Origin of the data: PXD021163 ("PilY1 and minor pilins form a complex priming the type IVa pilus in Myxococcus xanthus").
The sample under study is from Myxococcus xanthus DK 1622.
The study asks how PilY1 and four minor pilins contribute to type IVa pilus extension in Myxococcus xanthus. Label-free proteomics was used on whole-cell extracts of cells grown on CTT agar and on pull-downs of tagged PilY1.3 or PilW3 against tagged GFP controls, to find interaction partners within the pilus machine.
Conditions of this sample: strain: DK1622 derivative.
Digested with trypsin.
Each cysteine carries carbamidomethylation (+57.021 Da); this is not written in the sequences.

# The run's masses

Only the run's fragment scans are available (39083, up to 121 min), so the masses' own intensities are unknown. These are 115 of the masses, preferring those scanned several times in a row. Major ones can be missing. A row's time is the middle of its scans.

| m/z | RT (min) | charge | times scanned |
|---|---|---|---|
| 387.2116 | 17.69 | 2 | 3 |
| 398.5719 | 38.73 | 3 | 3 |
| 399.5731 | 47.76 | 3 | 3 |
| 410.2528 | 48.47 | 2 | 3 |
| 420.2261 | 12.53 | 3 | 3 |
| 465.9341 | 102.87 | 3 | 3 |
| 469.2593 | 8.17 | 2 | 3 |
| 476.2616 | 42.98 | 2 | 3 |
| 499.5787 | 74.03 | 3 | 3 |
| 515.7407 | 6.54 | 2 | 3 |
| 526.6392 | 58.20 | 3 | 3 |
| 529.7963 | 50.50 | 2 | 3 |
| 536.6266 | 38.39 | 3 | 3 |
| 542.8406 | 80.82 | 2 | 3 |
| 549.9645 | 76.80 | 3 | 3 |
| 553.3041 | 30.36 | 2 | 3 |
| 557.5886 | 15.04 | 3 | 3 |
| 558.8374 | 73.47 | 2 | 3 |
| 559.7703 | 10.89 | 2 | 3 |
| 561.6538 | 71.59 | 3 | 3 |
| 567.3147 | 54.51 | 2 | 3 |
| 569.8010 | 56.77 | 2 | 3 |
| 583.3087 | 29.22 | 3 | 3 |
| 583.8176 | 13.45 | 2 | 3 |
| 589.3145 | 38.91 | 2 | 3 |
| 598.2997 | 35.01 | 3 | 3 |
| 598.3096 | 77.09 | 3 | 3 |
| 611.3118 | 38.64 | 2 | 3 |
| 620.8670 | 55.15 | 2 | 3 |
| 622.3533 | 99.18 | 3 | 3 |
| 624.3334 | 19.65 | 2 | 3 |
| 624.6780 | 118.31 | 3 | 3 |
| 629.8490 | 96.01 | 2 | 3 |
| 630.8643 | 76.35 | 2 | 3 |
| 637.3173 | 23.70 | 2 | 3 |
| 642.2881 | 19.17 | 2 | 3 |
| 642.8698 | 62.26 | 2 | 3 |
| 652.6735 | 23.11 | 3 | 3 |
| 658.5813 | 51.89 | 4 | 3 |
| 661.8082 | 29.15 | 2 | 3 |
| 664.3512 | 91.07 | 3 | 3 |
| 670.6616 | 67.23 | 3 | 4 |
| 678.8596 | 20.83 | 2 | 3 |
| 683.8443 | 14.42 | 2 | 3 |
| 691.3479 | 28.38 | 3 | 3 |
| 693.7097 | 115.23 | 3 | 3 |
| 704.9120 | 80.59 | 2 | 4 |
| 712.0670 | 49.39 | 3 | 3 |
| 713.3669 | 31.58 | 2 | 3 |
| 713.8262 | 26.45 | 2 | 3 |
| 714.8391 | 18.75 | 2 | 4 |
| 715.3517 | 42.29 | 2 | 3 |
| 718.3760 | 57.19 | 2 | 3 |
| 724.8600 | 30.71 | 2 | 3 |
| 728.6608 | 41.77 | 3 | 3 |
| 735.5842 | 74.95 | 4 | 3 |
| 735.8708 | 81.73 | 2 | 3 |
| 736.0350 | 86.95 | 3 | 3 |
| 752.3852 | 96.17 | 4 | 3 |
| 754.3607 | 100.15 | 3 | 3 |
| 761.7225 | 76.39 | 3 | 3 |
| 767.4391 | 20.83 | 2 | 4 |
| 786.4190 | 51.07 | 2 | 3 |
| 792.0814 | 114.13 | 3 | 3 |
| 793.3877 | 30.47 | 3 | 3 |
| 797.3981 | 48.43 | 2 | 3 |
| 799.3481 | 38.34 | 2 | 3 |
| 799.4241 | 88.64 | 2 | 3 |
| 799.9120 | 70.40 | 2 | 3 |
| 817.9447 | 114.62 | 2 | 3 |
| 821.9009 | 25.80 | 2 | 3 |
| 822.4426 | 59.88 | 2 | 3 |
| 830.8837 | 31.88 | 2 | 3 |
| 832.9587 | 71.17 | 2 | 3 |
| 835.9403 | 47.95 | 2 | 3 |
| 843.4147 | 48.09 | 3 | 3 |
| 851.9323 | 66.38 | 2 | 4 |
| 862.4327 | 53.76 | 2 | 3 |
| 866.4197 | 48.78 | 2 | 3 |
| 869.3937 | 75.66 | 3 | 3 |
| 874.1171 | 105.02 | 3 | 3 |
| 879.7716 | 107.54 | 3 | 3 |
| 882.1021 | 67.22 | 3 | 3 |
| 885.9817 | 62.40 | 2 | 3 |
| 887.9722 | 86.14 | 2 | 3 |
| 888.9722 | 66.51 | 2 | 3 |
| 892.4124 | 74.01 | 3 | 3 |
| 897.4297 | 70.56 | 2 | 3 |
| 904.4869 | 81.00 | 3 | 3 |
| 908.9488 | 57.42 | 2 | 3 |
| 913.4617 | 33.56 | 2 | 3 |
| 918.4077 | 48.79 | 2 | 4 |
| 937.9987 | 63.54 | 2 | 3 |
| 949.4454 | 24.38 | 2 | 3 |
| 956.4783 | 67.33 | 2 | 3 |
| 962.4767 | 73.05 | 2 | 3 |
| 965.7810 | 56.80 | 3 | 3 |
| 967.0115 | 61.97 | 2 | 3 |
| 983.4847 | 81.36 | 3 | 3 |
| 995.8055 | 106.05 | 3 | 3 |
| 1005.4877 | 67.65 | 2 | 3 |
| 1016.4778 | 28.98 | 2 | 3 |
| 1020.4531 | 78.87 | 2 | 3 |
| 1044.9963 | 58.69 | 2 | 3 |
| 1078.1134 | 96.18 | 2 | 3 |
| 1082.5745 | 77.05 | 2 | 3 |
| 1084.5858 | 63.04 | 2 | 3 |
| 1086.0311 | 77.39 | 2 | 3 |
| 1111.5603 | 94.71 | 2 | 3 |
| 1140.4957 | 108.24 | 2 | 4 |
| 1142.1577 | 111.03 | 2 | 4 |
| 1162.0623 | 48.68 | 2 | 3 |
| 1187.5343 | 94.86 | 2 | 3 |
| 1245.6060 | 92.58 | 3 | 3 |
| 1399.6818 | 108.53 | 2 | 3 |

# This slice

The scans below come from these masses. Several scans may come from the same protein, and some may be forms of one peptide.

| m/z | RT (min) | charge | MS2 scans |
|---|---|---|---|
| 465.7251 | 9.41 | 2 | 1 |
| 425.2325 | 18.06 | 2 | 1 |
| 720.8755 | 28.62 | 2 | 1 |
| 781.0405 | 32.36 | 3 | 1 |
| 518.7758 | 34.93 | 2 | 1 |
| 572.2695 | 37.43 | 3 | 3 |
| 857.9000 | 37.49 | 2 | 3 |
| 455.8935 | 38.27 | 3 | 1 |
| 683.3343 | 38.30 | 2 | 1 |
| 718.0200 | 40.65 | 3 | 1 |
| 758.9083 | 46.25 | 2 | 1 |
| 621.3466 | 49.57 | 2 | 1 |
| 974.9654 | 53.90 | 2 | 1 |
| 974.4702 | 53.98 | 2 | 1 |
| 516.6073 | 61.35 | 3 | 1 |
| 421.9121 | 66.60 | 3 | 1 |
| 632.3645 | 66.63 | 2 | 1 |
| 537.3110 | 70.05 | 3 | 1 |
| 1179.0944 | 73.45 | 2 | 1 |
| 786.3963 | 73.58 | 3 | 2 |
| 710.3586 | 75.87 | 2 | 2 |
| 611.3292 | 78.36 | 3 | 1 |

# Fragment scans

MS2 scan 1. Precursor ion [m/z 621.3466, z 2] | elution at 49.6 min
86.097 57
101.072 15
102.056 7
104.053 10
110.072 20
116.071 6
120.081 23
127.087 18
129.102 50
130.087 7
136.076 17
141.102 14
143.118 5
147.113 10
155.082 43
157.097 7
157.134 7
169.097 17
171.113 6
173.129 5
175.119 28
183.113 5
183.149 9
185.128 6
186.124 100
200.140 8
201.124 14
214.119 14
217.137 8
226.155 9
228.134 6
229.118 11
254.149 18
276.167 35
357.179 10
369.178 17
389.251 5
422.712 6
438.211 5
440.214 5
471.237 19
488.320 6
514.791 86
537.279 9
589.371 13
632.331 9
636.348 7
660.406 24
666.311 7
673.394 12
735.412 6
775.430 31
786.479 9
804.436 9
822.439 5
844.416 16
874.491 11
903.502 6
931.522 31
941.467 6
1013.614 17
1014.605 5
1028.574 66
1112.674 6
Peptide call: NVPGVDATVTLR
Confidence in the match: 0.99
Protein: Lipoprotein (MXAN_2270, Q1DA32)
Peaks accounted for: 86.097 imm(L/I), 127.087 int. PG-CO, 129.102 int. GV-CO, 155.082 int. PG, 157.097 int. GV, 173.129 int. TV-CO, 175.119 y1, 183.113 int. TV-H2O, 186.124 a2, 201.124 int. TV, 214.119 b2, 254.149 int. VPG, 369.178 int. PGVD, 389.251 y3, 440.214 int. PGVDA, 488.320 y4, 514.791 y10 2+, 589.371 y5, 660.406 y6, 775.430 y7, 931.522 y9, 1028.574 y10

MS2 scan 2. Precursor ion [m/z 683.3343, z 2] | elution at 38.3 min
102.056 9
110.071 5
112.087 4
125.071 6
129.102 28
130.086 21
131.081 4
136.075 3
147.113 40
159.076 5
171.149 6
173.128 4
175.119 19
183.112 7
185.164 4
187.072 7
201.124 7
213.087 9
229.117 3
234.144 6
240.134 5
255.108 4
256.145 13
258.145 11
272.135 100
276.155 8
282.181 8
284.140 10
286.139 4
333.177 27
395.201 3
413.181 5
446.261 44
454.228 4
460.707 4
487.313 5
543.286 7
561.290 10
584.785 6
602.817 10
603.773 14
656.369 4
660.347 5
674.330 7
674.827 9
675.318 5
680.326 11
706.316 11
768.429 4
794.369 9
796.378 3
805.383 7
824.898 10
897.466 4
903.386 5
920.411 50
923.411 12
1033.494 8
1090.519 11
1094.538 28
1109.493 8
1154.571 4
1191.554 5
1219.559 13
Peptide call: RDGFTEVDLGEK
Confidence in the match: 0.99
Protein: Tryptophan halogenase (MXAN_1285, Q1DCT1)
Peaks accounted for: 102.056 imm(E), 112.087 imm(R-NH3), 129.102 y1-H2O, 130.086 y1-NH3, 147.113 y1, 187.072 int. GE, 201.124 int. EV-CO, 229.117 int. EV, 255.108 b2-NH3, 258.145 y2-H2O, 272.135 b2, 276.155 y2, 286.139 int. DLG, 333.177 y3, 395.201 y7 2+, 446.261 y4, 460.707 b8 2+, 561.290 y5, 674.330 precursor-H2O 2+, 674.827 precursor-NH3 2+, 706.316 b6, 805.383 b7, 903.386 b8-NH3, 920.411 b8, 1033.494 b9, 1090.519 b10, 1094.538 y10, 1191.554 y11-H2O, 1219.559 b11
Likely co-fragmented peptide: GTPWENPEGYSK (2+, m/z 682.81): 159.076 b2, 234.144 y2, 454.228 y4, 680.326 y6, 794.369 y7, 923.411 y8, 1109.493 y9

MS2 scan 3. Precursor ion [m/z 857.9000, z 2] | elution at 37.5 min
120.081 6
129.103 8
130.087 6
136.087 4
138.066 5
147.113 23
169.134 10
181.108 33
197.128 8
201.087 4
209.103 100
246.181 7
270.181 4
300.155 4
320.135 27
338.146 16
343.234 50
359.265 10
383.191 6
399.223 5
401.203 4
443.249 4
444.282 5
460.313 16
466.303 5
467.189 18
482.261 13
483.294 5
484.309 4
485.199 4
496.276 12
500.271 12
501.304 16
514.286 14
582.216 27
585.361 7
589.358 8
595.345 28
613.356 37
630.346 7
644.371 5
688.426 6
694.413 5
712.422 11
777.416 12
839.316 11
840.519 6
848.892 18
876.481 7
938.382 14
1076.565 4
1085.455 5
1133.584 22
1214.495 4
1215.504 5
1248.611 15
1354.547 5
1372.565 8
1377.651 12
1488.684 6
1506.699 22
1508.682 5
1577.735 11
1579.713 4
Peptide call: HAEEN[Deamidated]GAEVFEGTPVK
Confidence in the match: 0.99
Protein: Tryptophan halogenase (MXAN_1285, Q1DCT1)
Peaks accounted for: 120.081 imm(F), 129.103 y1-H2O, 130.087 y1-NH3, 147.113 y1, 169.134 int. PV-CO, 181.108 a2, 197.128 int. PV, 201.087 int. AE, 209.103 b2, 246.181 y2, 300.155 int. AEV, 320.135 b3-H2O, 338.146 b3, 343.234 y3, 444.282 y4, 467.189 b4, 483.294 y5-H2O, 501.304 y5, 582.216 b5, 630.346 y6, 777.416 y7, 839.316 b8, 848.892 precursor-H2O 2+, 876.481 y8, 938.382 b9, 1076.565 y10, 1085.455 b10, 1133.584 y11, 1214.495 b11, 1215.504 b11 13C, 1248.611 y12, 1354.547 b13-H2O, 1372.565 b13, 1377.651 y13, 1488.684 y14-H2O, 1506.699 y14, 1577.735 y15

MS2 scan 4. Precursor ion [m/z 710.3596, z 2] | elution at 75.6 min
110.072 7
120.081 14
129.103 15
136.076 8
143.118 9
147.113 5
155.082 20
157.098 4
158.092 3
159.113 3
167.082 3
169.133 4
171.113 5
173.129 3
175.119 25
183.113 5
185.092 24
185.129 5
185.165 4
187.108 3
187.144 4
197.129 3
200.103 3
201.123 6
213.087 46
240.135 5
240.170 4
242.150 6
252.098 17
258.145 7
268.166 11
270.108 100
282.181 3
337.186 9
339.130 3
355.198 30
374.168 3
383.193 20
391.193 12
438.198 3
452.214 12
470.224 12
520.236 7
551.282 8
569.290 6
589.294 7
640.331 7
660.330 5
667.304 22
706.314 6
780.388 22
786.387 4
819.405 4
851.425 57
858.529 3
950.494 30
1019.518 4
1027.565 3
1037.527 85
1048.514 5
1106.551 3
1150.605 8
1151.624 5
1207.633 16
Peptide call: DPGLSVAIFESER
Confidence in the match: 0.99
Protein: Tryptophan halogenase (MXAN_1285, Q1DCT1)
Peaks accounted for: 120.081 imm(F), 143.118 int. GL-CO, 155.082 int. PG, 158.092 y1-NH3, 159.113 int. SV-CO, 171.113 int. GL, 173.129 int. LS-CO, 175.119 y1, 183.113 int. LS-H2O, 185.092 a2, 185.129 int. AI, 187.108 int. SV, 201.123 int. LS, 213.087 b2, 240.135 int. GLS-H2O, 252.098 b3-H2O, 258.145 int. GLS, 268.166 int. PGL, 270.108 b3, 355.198 a4, 374.168 y3-NH3, 383.193 b4, 391.193 y3, 452.214 b5-H2O, 470.224 b5, 520.236 y4, 551.282 b6-H2O, 569.290 b6, 640.331 b7, 667.304 y5, 780.388 y6, 851.425 y7, 950.494 y8, 1019.518 y9-H2O, 1037.527 y9, 1150.605 y10, 1207.633 y11

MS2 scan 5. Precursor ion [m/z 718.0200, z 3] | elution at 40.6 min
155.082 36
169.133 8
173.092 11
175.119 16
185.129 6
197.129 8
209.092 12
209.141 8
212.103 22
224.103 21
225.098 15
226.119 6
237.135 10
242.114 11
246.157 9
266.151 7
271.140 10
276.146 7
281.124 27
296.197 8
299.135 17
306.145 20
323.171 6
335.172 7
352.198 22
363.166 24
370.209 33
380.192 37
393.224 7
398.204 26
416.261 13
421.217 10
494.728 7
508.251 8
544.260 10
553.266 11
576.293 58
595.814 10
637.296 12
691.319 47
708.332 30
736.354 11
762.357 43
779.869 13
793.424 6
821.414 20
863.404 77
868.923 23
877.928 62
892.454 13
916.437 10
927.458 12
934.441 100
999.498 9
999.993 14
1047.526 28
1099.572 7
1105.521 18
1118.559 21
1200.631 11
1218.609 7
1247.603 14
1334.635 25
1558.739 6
Peptide call: GPGSVPVSHSEAIATADCGIAR
Confidence in the match: 0.99
Protein: Lipoprotein (MXAN_2270, Q1DA32)
Peaks accounted for: 155.082 b2, 169.133 int. VP-CO, 173.092 int. AT, 175.119 y1, 185.129 int. AI, 197.129 int. VP, 212.103 b3, 224.103 int. PGS-H2O, 225.098 int. SH, 242.114 int. PGS, 246.157 y2, 271.140 a4, 281.124 b4-H2O, 296.197 int. VPV, 299.135 b4, 370.209 a5, 380.192 b5-H2O, 398.204 b5, 416.261 y4, 421.217 int. PVSH, 508.251 int. PVSHS, 544.260 b12-H2O 2+, 553.266 b12 2+, 576.293 y5, 637.296 int. PVSHSE, 691.319 y6, 736.354 y14 2+, 762.357 y7, 779.869 y15 2+, 863.404 y8, 868.923 y17-H2O 2+, 877.928 y17 2+, 916.437 y9-H2O, 927.458 y18 2+, 934.441 y9, 999.498 y20 2+, 999.993 y20 2+ 13C, 1047.526 y10, 1105.521 b12, 1118.559 y11, 1218.609 b13, 1247.603 y12, 1334.635 y13, 1558.739 y15

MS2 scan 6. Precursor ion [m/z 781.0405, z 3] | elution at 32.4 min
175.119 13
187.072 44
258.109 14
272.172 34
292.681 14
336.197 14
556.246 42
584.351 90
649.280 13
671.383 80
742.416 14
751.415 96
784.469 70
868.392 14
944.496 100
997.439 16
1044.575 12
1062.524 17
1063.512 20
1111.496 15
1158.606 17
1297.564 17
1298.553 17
Peptide call: GEPERPAMEGQDVCLSPSKPR with an M+1 precursor
Confidence in the match: 0.99
Protein: Lipoprotein (MXAN_2270, Q1DA32)
Peaks accounted for: 175.119 y1, 187.072 b2, 272.172 y2, 292.681 y5 2+, 336.197 y6 2+, 584.351 y5, 649.280 b12 2+, 671.383 y6, 784.469 y7, 868.392 b8, 944.496 y8, 997.439 b9, 1158.606 y10, 1297.564 b12

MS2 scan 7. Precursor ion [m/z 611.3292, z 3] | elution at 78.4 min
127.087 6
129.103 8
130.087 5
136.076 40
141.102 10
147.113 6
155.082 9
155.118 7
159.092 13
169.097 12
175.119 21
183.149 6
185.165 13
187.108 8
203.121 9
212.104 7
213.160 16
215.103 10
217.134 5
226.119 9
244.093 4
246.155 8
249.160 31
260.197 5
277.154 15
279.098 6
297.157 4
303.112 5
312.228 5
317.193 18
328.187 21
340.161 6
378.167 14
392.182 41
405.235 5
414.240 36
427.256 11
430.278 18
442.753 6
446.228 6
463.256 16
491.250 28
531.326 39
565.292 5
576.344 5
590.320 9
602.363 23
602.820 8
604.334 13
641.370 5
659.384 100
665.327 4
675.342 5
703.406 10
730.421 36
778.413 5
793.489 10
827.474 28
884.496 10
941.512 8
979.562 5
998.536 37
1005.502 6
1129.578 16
Peptide call: LYDVIVMGGGPAGATLAAR
Confidence in the match: 0.99
Protein: Tryptophan halogenase (MXAN_1285, Q1DCT1)
Peaks accounted for: 127.087 int. GP-CO, 136.076 imm(Y), 141.102 int. PA-CO, 155.082 int. GP, 169.097 int. PA, 175.119 y1, 185.165 int. VI-CO, 187.108 int. DV-CO, 212.104 int. GGP, 213.160 int. VI, 215.103 int. DV, 226.119 int. GPA, 246.155 y2, 249.160 a2, 277.154 b2, 279.098 int. YD, 297.157 int. PAGA, 303.112 int. MGGG, 312.228 int. VIV, 317.193 y3, 328.187 int. DVI, 378.167 int. YDV, 392.182 b3, 405.235 y9-H2O 2+, 414.240 y9 2+, 427.256 int. DVIV, 430.278 y4, 442.753 y10 2+, 463.256 a4, 491.250 b4, 531.326 y5, 565.292 y13 2+, 602.363 y6, 604.334 b5, 641.370 y7-H2O, 659.384 y7, 703.406 b6, 730.421 y8, 778.413 y17 2+, 827.474 y9, 884.496 y10, 941.512 y11, 998.536 y12, 1005.502 b10, 1129.578 y13

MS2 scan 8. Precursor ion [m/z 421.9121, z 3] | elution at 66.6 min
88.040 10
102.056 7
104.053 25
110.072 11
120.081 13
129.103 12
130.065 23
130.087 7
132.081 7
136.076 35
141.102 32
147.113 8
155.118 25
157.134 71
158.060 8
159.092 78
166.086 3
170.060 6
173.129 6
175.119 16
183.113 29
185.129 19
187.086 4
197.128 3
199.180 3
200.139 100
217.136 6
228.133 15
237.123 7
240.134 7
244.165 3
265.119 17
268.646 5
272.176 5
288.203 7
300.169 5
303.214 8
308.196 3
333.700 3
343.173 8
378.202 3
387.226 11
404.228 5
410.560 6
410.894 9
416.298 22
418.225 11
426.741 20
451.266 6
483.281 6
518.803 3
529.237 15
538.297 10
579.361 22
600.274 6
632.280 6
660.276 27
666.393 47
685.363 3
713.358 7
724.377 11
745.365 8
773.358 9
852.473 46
Peptide call: NIAIWSYIRK
Confidence in the match: 0.99
Protein: Tryptophan halogenase (MXAN_1285, Q1DCT1)
Peaks accounted for: 129.103 y1-H2O, 130.087 y1-NH3, 136.076 imm(Y), 147.113 y1, 157.134 int. IA-CO, 159.092 imm(W), 185.129 int. IA, 200.139 a2, 228.133 b2, 272.176 int. IW-CO, 300.169 int. IW, 303.214 y2, 333.700 y5 2+, 416.298 y3, 418.225 y6-NH3 2+, 426.741 y6 2+, 483.281 y7 2+, 518.803 y8 2+, 579.361 y4, 666.393 y5, 685.363 b6, 852.473 y6

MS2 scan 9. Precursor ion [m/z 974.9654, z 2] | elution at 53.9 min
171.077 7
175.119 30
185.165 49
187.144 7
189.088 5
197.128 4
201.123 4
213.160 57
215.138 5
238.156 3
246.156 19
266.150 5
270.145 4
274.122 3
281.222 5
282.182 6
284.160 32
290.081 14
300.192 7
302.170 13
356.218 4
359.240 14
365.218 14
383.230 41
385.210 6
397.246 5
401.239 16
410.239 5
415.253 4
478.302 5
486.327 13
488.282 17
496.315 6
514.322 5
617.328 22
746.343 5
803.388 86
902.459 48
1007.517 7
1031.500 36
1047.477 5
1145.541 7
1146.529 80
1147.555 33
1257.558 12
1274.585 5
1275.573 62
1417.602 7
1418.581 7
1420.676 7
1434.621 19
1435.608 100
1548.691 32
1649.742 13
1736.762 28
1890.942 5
Peptide call: VLSTLCEN[Deamidated]EVGEEELAR
Confidence in the match: 0.99
Protein: Peptidase, M16 (Pitrilysin) family (MXAN_5035, Q1D2D3)
Peaks accounted for: 171.077 int. ST-H2O, 175.119 y1, 185.165 a2, 187.144 int. TL-CO, 189.088 int. ST, 197.128 int. TL-H2O, 201.123 int. LS, 213.160 b2, 215.138 int. TL, 246.156 y2, 274.122 int. LC, 282.182 b3-H2O, 284.160 int. LST-H2O, 290.081 int. CE, 300.192 b3, 302.170 int. LST, 359.240 y3, 383.230 b4-H2O, 401.239 b4, 415.253 int. LSTL, 486.327 a5, 488.282 y4, 496.315 b5-H2O, 514.322 b5, 617.328 y5, 803.388 b7, 902.459 y8, 1031.500 y9, 1047.477 b9, 1146.529 b10, 1257.558 y11-H2O, 1275.573 y11, 1417.602 y12-H2O, 1418.581 y12-NH3, 1435.608 y12, 1548.691 y13, 1649.742 y14, 1736.762 y15

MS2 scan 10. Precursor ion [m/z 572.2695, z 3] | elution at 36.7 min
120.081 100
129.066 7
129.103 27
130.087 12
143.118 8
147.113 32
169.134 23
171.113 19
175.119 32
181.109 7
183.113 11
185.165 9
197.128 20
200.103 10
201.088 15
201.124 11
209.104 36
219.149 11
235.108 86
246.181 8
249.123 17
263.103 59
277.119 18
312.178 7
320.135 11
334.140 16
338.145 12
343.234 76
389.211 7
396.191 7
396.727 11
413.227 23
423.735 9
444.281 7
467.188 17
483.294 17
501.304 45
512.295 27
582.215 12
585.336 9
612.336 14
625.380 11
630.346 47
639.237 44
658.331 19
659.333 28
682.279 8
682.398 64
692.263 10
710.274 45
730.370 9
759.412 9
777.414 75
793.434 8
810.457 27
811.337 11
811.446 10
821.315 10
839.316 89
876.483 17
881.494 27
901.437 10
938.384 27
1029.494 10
Same neutral mass as scan 3, at another charge. Recurring here: scan 3's y1, y2, y3, y4, y5, y6, y7 and y8.
Peptide call: HAEEN[Deamidated]GAEVFEGTPVK
Confidence in the match: 0.99
Protein: Tryptophan halogenase (MXAN_1285, Q1DCT1)
Peaks accounted for: 120.081 imm(F), 129.066 int. GA, 129.103 y1-H2O, 130.087 y1-NH3, 147.113 y1, 169.134 int. PV-CO, 181.109 a2, 197.128 int. PV, 201.088 int. AE, 209.104 b2, 246.181 y2, 249.123 int. FE-CO, 277.119 int. FE, 320.135 b3-H2O, 334.140 int. FEG, 338.145 b3, 343.234 y3, 389.211 y7 2+, 444.281 y4, 467.188 b4, 483.294 y5-H2O, 501.304 y5, 582.215 b5, 612.336 y6-H2O, 630.346 y6, 639.237 b6, 682.279 a7, 692.263 b7-H2O, 710.274 b7, 777.414 y7, 839.316 b8, 876.483 y8, 938.384 b9

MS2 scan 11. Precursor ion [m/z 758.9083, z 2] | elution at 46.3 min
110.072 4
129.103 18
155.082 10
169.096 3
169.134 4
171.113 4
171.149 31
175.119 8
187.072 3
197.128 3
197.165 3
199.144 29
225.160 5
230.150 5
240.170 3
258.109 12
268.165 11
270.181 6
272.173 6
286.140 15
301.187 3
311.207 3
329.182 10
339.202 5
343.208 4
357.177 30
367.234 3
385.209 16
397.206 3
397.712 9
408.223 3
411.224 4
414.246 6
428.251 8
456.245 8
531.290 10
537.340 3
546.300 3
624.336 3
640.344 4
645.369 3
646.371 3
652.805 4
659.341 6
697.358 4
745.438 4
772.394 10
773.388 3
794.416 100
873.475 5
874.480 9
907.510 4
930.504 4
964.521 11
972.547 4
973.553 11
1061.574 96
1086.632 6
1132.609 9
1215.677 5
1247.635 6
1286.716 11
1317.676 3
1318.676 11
Peptide call: VVADAPGLPGPEAAPR
Confidence in the match: 0.99
Protein: Peptidase, M16 (Pitrilysin) family (MXAN_5035, Q1D2D3)
Peaks accounted for: 155.082 int. PG, 169.096 int. AP, 171.113 int. VA, 171.149 a2, 175.119 y1, 187.072 int. AD, 199.144 b2, 258.109 int. ADA, 268.165 int. PGL, 270.181 b3, 272.173 y2, 286.140 int. VAD, 339.202 int. APGL, 343.208 y3, 357.177 int. VADA, 385.209 b4, 397.712 y8 2+, 414.246 y4, 428.251 a5, 456.245 b5, 531.290 y11 2+, 640.344 y6, 697.358 y7, 794.416 y8, 964.521 y10, 1061.574 y11, 1132.609 y12, 1247.635 y13, 1318.676 y14

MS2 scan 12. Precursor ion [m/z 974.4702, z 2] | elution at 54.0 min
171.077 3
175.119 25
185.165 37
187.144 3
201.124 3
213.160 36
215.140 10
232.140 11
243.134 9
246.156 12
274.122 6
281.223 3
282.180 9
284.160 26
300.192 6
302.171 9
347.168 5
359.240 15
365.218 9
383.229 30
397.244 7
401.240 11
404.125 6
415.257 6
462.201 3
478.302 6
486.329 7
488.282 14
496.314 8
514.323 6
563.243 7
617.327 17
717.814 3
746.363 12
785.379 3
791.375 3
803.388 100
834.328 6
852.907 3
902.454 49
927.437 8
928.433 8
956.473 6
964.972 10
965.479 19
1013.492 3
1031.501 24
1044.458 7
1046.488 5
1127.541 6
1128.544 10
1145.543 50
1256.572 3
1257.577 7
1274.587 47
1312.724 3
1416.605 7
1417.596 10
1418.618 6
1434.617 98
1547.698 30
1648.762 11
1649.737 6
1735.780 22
Compared with scan 9, this peptide measures about 0.99 Da lighter. The peaks in common include scan 9's b5, y1, y2, y3, y4, y5, y8 and y9. Moved by the same mass: that scan's b9 to 1046.488, b10 to 1145.543, y11 to 1274.587, y12 to 1434.617, y13 to 1547.698.
Peptide call: VLSTLCENEVGEEELAR
Confidence in the match: 0.99
Protein: Peptidase, M16 (Pitrilysin) family (MXAN_5035, Q1D2D3)
Peaks accounted for: 175.119 y1, 185.165 a2, 187.144 int. TL-CO, 201.124 int. LS, 213.160 b2, 215.140 int. TL, 243.134 int. EL, 246.156 y2, 274.122 int. LC, 282.180 b3-H2O, 284.160 int. LST-H2O, 300.192 b3, 302.171 int. LST, 359.240 y3, 383.229 b4-H2O, 401.240 b4, 404.125 int. CEN, 415.257 int. LSTL, 462.201 int. STLC, 486.329 a5, 488.282 y4, 496.314 b5-H2O, 514.323 b5, 617.327 y5, 717.814 y12 2+, 746.363 y6, 902.454 y8, 1013.492 y9-H2O, 1031.501 y9, 1046.488 b9, 1127.541 b10-H2O, 1145.543 b10, 1256.572 y11-H2O, 1274.587 y11, 1416.605 y12-H2O, 1417.596 y12-NH3, 1434.617 y12, 1547.698 y13, 1648.762 y14, 1735.780 y15

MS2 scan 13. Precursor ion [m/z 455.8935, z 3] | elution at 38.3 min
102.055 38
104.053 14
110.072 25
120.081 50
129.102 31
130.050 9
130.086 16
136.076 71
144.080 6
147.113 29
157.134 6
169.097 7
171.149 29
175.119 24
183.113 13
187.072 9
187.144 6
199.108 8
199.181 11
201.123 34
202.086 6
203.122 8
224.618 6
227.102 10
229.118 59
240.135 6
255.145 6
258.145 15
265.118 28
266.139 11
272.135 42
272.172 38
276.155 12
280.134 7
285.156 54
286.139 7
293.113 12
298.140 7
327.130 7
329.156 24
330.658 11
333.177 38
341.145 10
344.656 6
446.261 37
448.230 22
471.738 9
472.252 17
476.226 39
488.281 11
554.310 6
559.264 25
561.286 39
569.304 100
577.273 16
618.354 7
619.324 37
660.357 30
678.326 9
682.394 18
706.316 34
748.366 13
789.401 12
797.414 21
Same neutral mass as scan 2, at another charge and at about the same time. The peaks in common include scan 2's b2, b6, y1, y2, y3, y4 and y5.
Peptide call: RDGFTEVDLGEK
Confidence in the match: 0.99
Protein: Tryptophan halogenase (MXAN_1285, Q1DCT1)
Peaks accounted for: 102.055 imm(E), 120.081 imm(F), 129.102 y1-H2O, 130.086 y1-NH3, 147.113 y1, 258.145 y2-H2O, 272.135 b2, 276.155 y2, 280.134 b5-H2O 2+, 286.139 int. DLG, 329.156 b3, 333.177 y3, 344.656 b6-H2O 2+, 446.261 y4, 448.230 a4, 476.226 b4, 559.264 b5-H2O, 561.286 y5, 577.273 b5, 660.357 y6, 678.326 a6, 706.316 b6, 789.401 y7

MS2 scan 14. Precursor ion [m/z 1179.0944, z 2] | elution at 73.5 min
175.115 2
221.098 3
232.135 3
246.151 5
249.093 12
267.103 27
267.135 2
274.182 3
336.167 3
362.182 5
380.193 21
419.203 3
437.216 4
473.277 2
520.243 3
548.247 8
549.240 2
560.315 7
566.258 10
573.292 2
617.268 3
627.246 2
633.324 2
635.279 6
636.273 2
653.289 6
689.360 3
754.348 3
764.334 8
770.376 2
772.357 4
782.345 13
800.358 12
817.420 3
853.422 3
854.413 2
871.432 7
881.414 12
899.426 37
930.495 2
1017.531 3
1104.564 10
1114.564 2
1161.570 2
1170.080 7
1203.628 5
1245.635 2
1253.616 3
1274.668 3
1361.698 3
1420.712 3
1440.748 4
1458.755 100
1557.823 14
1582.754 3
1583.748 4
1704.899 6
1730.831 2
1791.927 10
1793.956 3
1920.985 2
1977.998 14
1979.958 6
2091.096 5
Peptide call: EHIGESFVPSAVSSLQESGALGR
Confidence in the match: 0.99
Protein: Tryptophan halogenase (MXAN_1285, Q1DCT1)
Peaks accounted for: 362.182 b3-H2O, 380.193 b3, 419.203 b4-H2O, 437.216 b4, 473.277 y5, 548.247 b5-H2O, 560.315 y6, 566.258 b5, 635.279 b6-H2O, 653.289 b6, 689.360 y7, 782.345 b7-H2O, 800.358 b7, 817.420 y8, 871.432 a8, 881.414 b8-H2O, 899.426 b8, 930.495 y9, 1017.531 y10, 1104.564 y11, 1114.564 y22 2+, 1170.080 precursor-H2O 2+, 1203.628 y12, 1253.616 b12, 1274.668 y13, 1361.698 y14, 1440.748 y15-H2O, 1458.755 y15, 1557.823 y16, 1704.899 y17, 1791.927 y18, 1920.985 y19, 1977.998 y20, 2091.096 y21

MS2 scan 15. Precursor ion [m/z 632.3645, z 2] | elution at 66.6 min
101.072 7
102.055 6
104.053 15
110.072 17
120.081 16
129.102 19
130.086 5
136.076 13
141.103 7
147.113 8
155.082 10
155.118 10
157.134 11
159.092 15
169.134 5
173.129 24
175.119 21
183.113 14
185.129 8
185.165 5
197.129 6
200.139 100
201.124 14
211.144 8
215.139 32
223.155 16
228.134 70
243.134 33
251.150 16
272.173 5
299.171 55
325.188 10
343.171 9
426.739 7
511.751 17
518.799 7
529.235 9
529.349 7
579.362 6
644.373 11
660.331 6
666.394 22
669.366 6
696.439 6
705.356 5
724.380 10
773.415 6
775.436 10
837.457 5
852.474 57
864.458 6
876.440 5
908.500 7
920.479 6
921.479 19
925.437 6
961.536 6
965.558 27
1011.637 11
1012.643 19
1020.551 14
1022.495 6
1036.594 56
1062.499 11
The same neutral mass as scan 8, at another charge and at about the same time. Shared peaks include scan 8's b2, y1, y4, y5, y6, y6 2+ and y8 2+.
Peptide call: NIAIWSYIRK
Confidence in the match: 0.99
Protein: Tryptophan halogenase (MXAN_1285, Q1DCT1)
Peaks accounted for: 129.102 y1-H2O, 130.086 y1-NH3, 136.076 imm(Y), 147.113 y1, 157.134 int. IA-CO, 159.092 imm(W), 185.129 int. IA, 200.139 a2, 228.134 b2, 299.171 b3, 325.188 y5-NH3 2+, 426.739 y6 2+, 518.799 y8 2+, 579.362 y4, 666.394 y5, 852.474 y6, 965.558 y7, 1036.594 y8
Likely co-fragmented peptide: LEVGGYDALLGR (2+, m/z 631.84): 175.119 y1, 243.134 b2, 529.349 y5, 644.373 y6, 864.458 y8, 921.479 y9, 1020.551 y10

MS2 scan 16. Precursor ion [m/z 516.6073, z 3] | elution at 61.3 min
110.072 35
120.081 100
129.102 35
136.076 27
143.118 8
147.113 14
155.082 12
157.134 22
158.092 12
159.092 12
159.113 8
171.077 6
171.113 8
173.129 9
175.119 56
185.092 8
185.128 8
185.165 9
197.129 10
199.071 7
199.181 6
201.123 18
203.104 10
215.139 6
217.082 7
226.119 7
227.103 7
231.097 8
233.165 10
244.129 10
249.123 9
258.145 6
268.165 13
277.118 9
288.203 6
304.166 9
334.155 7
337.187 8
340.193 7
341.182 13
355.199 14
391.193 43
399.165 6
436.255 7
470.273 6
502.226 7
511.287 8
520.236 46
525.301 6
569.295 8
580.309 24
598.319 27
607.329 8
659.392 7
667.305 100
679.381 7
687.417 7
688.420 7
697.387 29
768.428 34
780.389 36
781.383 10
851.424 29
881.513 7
Relative to scan 4, this peptide measures about 128.10 Da heavier. Recurring here: that scan's y1, y3, y4, y5, y6 and y7. Moved by the same mass: scan 4's b2 to 341.182 (b3 here), b4 to 511.287 (b5 here), b5 to 598.319 (b6 here), b6 to 697.387 (b7 here), b7 to 768.428 (b8 here).
Peptide call: KDPGLSVAIFESER
Confidence in the match: 0.99
Protein: Tryptophan halogenase (MXAN_1285, Q1DCT1)
Peaks accounted for: 120.081 imm(F), 143.118 int. GL-CO, 155.082 int. PG, 157.134 int. AI-CO, 158.092 y1-NH3, 171.113 int. GL, 173.129 int. LS-CO, 175.119 y1, 185.128 int. AI, 199.071 int. ES-H2O, 201.123 int. LS, 217.082 int. ES, 226.119 b2-H2O, 227.103 b2-NH3, 244.129 b2, 249.123 int. FE-CO, 258.145 int. GLS, 268.165 int. PGL, 277.118 int. FE, 334.155 y5 2+, 340.193 b7-H2O 2+, 341.182 b3, 355.199 int. PGLS, 391.193 y3, 502.226 y4-H2O, 511.287 b5, 520.236 y4, 525.301 int. PGLSVA, 580.309 b6-H2O, 598.319 b6, 667.305 y5, 679.381 b7-H2O, 697.387 b7, 768.428 b8, 780.389 y6, 851.424 y7, 881.513 b9

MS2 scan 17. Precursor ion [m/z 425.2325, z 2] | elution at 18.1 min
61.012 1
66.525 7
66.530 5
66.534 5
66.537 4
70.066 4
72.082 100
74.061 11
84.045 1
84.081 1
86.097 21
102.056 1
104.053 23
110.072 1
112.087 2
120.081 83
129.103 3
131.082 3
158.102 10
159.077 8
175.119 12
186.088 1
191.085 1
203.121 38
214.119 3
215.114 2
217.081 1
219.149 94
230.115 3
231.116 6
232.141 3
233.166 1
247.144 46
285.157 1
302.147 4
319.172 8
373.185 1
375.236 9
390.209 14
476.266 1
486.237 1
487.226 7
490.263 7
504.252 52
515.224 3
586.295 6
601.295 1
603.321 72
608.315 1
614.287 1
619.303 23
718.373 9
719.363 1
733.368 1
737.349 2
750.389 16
Peptide call: VFVNASGR
Confidence in the match: 0.99
Protein: Tryptophan halogenase (MXAN_1285, Q1DCT1)
Peaks accounted for: 72.082 imm(V), 112.087 imm(R-NH3), 120.081 imm(F), 131.082 int. AS-CO, 159.077 int. AS, 175.119 y1, 186.088 int. NA, 214.119 int. VN, 215.114 y2-NH3, 219.149 a2, 232.141 y2, 247.144 b2, 285.157 int. VNA, 302.147 y3-NH3, 319.172 y3, 373.185 y4-NH3, 390.209 y4, 486.237 y5-H2O, 487.226 y5-NH3, 504.252 y5, 586.295 y6-NH3, 601.295 b6-NH3, 603.321 y6, 733.368 y7-NH3, 750.389 y7

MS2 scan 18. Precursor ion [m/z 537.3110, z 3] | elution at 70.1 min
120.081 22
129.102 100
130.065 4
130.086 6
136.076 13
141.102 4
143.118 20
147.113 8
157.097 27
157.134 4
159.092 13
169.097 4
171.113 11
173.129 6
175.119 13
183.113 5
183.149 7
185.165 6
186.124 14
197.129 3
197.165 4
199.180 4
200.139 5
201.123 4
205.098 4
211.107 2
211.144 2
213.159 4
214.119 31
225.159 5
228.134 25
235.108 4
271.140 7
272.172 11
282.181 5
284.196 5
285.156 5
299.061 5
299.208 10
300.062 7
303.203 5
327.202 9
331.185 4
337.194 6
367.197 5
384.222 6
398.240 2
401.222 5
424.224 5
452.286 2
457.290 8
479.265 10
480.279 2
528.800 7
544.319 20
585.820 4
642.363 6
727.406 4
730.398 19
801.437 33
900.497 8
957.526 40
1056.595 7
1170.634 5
Peptide call: GVGLLNVGVAWSGKPR
Confidence in the match: 0.99
Protein: Lipoprotein (MXAN_2270, Q1DA32)
Peaks accounted for: 129.102 a2, 143.118 int. GL-CO, 157.097 b2, 159.092 imm(W), 171.113 int. GL, 175.119 y1, 186.124 a3, 200.139 int. LN-CO, 214.119 b3, 228.134 int. LN, 271.140 int. NVG, 272.172 y2, 284.196 int. GLL, 299.208 a4, 327.202 b4, 384.222 int. LNVG, 398.240 int. GLLN, 401.222 y7 2+, 457.290 y4, 479.265 y9 2+, 528.800 y10 2+, 544.319 y5, 585.820 y11 2+, 642.363 y12 2+, 730.398 y6, 801.437 y7, 900.497 y8, 957.526 y9, 1056.595 y10, 1170.634 y11

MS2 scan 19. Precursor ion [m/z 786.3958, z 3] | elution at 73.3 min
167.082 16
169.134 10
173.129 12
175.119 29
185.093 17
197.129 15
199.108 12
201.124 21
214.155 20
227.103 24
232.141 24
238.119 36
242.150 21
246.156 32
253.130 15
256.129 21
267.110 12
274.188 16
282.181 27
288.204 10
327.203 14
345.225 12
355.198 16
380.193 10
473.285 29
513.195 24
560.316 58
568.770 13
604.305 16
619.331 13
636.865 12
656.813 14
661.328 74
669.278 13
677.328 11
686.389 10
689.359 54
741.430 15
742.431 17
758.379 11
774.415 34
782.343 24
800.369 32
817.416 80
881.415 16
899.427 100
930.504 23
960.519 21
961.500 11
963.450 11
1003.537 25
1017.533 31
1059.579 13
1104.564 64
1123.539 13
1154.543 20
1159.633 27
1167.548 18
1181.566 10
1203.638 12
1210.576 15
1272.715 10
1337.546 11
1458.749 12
Same neutral mass as scan 14, at another charge and at about the same time. The peaks in common include that scan's y6, y7, y8, y9, y10, y11, y12 and y15.
Peptide call: EHIGESFVPSAVSSLQESGALGR
Confidence in the match: 0.99
Protein: Tryptophan halogenase (MXAN_1285, Q1DCT1)
Peaks accounted for: 167.082 int. PS-H2O, 169.134 int. VP-CO, 173.129 int. SL-CO, 175.119 y1, 185.093 int. PS, 197.129 int. VP, 201.124 int. SL, 214.155 int. LQ-CO, 232.141 y2, 238.119 int. PSA-H2O, 242.150 int. LQ, 256.129 int. PSA, 267.110 b2, 345.225 y3, 355.198 int. VPSA, 380.193 b3, 473.285 y5, 560.316 y6, 568.770 b11-H2O 2+, 689.359 y7, 782.343 b7-H2O, 817.416 y8, 881.415 b8-H2O, 899.427 b8, 930.504 y9, 1017.533 y10, 1104.564 y11, 1154.543 b11, 1203.638 y12, 1458.749 y15

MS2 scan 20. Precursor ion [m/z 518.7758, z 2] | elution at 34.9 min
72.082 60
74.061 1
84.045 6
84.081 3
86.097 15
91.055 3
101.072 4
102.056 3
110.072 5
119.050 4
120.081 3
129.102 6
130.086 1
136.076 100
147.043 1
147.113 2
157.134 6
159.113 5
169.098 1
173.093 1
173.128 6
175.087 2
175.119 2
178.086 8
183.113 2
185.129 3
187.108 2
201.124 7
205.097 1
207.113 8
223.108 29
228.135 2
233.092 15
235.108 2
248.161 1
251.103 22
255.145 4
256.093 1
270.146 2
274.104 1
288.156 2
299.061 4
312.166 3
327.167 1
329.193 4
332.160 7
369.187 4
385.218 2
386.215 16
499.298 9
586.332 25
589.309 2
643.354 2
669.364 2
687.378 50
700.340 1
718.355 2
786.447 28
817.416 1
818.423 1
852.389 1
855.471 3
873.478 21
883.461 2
Peptide call: YSVTSLGGPR
Confidence in the match: 0.99
Protein: Tryptophan halogenase (MXAN_1285, Q1DCT1)
Peaks accounted for: 72.082 imm(V), 74.061 imm(T), 86.097 imm(L/I), 136.076 imm(Y), 159.113 int. SV-CO, 169.098 int. SV-H2O, 173.128 int. VT-CO, 175.119 y1, 183.113 int. VT-H2O, 187.108 int. SV, 201.124 int. VT, 223.108 a2, 228.135 int. LGG, 233.092 b2-H2O, 251.103 b2, 255.145 y2-NH3, 270.146 int. SVT-H2O, 288.156 int. SVT, 312.166 y3-NH3, 329.193 y3, 332.160 b3-H2O, 369.187 y4-NH3, 385.218 y8-NH3 2+, 386.215 y4, 499.298 y5, 586.332 y6, 669.364 y7-H2O, 687.378 y7, 786.447 y8, 855.471 y9-H2O, 873.478 y9

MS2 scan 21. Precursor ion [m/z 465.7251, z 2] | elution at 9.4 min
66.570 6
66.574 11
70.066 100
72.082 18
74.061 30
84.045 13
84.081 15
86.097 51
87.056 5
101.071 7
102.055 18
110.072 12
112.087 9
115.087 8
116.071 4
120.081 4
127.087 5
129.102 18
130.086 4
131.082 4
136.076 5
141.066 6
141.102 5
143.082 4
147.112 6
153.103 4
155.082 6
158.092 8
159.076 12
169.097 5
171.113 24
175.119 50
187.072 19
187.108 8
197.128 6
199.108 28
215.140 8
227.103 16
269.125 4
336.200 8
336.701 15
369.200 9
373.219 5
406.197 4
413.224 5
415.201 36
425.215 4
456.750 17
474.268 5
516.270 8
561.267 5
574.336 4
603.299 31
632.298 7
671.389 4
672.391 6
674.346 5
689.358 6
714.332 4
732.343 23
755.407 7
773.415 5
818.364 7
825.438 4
Peptide call: TPESFGHR
Confidence in the match: 0.99
Protein: Peptidase, M16 (Pitrilysin) family (MXAN_5035, Q1D2D3)
Peaks accounted for: 70.066 imm(P), 74.061 a1, 84.045 imm(E-H2O), 102.055 imm(E), 110.072 imm(H), 112.087 imm(R-NH3), 120.081 imm(F), 158.092 y1-NH3, 171.113 a2, 175.119 y1, 199.108 b2, 227.103 int. PE, 369.200 y3, 406.197 y7-H2O 2+, 415.201 y7 2+, 516.270 y4, 603.299 y5, 714.332 y6-H2O, 732.343 y6

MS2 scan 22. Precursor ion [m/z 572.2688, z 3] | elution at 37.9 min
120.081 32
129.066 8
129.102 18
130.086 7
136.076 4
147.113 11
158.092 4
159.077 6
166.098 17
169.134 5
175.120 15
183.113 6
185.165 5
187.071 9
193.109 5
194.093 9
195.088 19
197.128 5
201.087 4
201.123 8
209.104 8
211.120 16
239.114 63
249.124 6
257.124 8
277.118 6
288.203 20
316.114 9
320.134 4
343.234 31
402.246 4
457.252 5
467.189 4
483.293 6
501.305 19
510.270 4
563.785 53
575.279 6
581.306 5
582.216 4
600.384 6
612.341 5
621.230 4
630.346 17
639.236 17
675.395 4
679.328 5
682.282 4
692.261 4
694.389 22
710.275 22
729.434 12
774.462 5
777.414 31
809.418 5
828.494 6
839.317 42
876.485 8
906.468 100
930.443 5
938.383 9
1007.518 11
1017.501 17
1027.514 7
Same neutral mass as scan 3, in a different charge state and at about the same time. The peaks in common include scan 3's b8, b9, y1, y3, y5, y6, y7 and y8.
Peptide call: HAEEN[Deamidated]GAEVFEGTPVK
Confidence in the match: 0.99
Protein: Tryptophan halogenase (MXAN_1285, Q1DCT1)
Peaks accounted for: 120.081 imm(F), 129.102 y1-H2O, 130.086 y1-NH3, 147.113 y1, 209.104 b2, 320.134 b3-H2O, 343.234 y3, 467.189 b4, 483.293 y5-H2O, 501.305 y5, 582.216 b5, 612.341 y6-H2O, 621.230 b6-H2O, 630.346 y6, 639.236 b6, 682.282 a7, 692.261 b7-H2O, 710.275 b7, 777.414 y7, 839.317 b8, 876.485 y8, 938.383 b9

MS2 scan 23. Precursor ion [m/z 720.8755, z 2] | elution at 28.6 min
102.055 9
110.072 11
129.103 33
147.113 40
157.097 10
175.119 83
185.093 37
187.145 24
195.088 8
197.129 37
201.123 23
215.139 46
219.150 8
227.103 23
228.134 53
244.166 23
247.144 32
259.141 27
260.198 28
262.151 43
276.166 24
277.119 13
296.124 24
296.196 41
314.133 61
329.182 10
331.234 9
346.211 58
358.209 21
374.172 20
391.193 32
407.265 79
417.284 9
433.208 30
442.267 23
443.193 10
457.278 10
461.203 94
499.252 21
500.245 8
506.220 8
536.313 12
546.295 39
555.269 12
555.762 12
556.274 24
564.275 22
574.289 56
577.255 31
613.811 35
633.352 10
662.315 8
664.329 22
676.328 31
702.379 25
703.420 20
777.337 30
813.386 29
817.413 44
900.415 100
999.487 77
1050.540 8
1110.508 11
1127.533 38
Peptide call: ITVQVSHVADESR
Confidence in the match: 0.99
Protein: Lipoprotein (MXAN_2270, Q1DA32)
Peaks accounted for: 102.055 imm(E), 110.072 imm(H), 175.119 y1, 187.145 a2, 197.129 b2-H2O, 201.123 int. TV, 215.139 b2, 228.134 int. VQ, 262.151 y2, 296.196 b3-H2O, 329.182 int. TVQ, 374.172 y3-NH3, 391.193 y3, 442.267 b4, 500.245 y9 2+, 506.220 y4, 555.269 y10-H2O 2+, 555.762 y10-NH3 2+, 564.275 y10 2+, 577.255 y5, 613.811 y11 2+, 664.329 y12 2+, 676.328 y6, 813.386 y7, 900.415 y8, 999.487 y9, 1110.508 y10-NH3, 1127.533 y10

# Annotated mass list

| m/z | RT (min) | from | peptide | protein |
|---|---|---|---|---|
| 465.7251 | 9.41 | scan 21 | TPESFGHR | Peptidase, M16 (Pitrilysin) family (Q1D2D3) |
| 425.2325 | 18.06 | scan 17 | VFVNASGR | Tryptophan halogenase (Q1DCT1) |
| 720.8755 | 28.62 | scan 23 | ITVQVSHVADESR | Lipoprotein (Q1DA32) |
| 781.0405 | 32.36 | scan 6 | GEPERPAMEGQDVCLSPSKPR with an M+1 precursor | Lipoprotein (Q1DA32) |
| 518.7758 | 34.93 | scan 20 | YSVTSLGGPR | Tryptophan halogenase (Q1DCT1) |
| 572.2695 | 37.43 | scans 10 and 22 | HAEEN[Deamidated]GAEVFEGTPVK | Tryptophan halogenase (Q1DCT1) |
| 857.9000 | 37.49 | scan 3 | HAEEN[Deamidated]GAEVFEGTPVK | Tryptophan halogenase (Q1DCT1) |
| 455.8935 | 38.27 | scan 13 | RDGFTEVDLGEK | Tryptophan halogenase (Q1DCT1) |
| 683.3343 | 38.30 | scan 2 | RDGFTEVDLGEK | Tryptophan halogenase (Q1DCT1) |
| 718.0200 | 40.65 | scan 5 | GPGSVPVSHSEAIATADCGIAR | Lipoprotein (Q1DA32) |
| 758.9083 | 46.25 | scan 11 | VVADAPGLPGPEAAPR | Peptidase, M16 (Pitrilysin) family (Q1D2D3) |
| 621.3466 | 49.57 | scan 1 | NVPGVDATVTLR | Lipoprotein (Q1DA32) |
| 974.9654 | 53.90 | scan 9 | VLSTLCEN[Deamidated]EVGEEELAR | Peptidase, M16 (Pitrilysin) family (Q1D2D3) |
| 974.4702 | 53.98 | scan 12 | VLSTLCENEVGEEELAR | Peptidase, M16 (Pitrilysin) family (Q1D2D3) |
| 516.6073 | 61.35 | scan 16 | KDPGLSVAIFESER | Tryptophan halogenase (Q1DCT1) |
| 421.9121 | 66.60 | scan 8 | NIAIWSYIRK | Tryptophan halogenase (Q1DCT1) |
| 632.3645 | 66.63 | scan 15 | NIAIWSYIRK | Tryptophan halogenase (Q1DCT1) |
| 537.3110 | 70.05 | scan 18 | GVGLLNVGVAWSGKPR | Lipoprotein (Q1DA32) |
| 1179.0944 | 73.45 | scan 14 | EHIGESFVPSAVSSLQESGALGR | Tryptophan halogenase (Q1DCT1) |
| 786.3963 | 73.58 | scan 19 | EHIGESFVPSAVSSLQESGALGR | Tryptophan halogenase (Q1DCT1) |
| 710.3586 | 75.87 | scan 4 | DPGLSVAIFESER | Tryptophan halogenase (Q1DCT1) |
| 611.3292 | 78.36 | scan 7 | LYDVIVMGGGPAGATLAAR | Tryptophan halogenase (Q1DCT1) |

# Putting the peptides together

- Scans 1, 5, 6, 18 and 23: 5 peptides of Lipoprotein (MXAN_2270, Q1DA32). These scans cover residues 119-155, 226-247, 259-270 and 595-607 of its 768 residues.
- Scans 2, 3, 4, 7, 8, 10, 13, 14, 15, 16, 17, 19, 20 and 22: 9 peptides of Tryptophan halogenase (MXAN_1285, Q1DCT1). These scans cover residues 28-46, 49-62, 66-88, 144-159, 164-175, 182-199 and 207-216 of its 604 residues.
- Scans 9, 11, 12 and 21: 3 peptides of Peptidase, M16 (Pitrilysin) family (MXAN_5035, Q1D2D3). These scans cover residues 324-340, 371-378 and 420-435 of its 443 residues.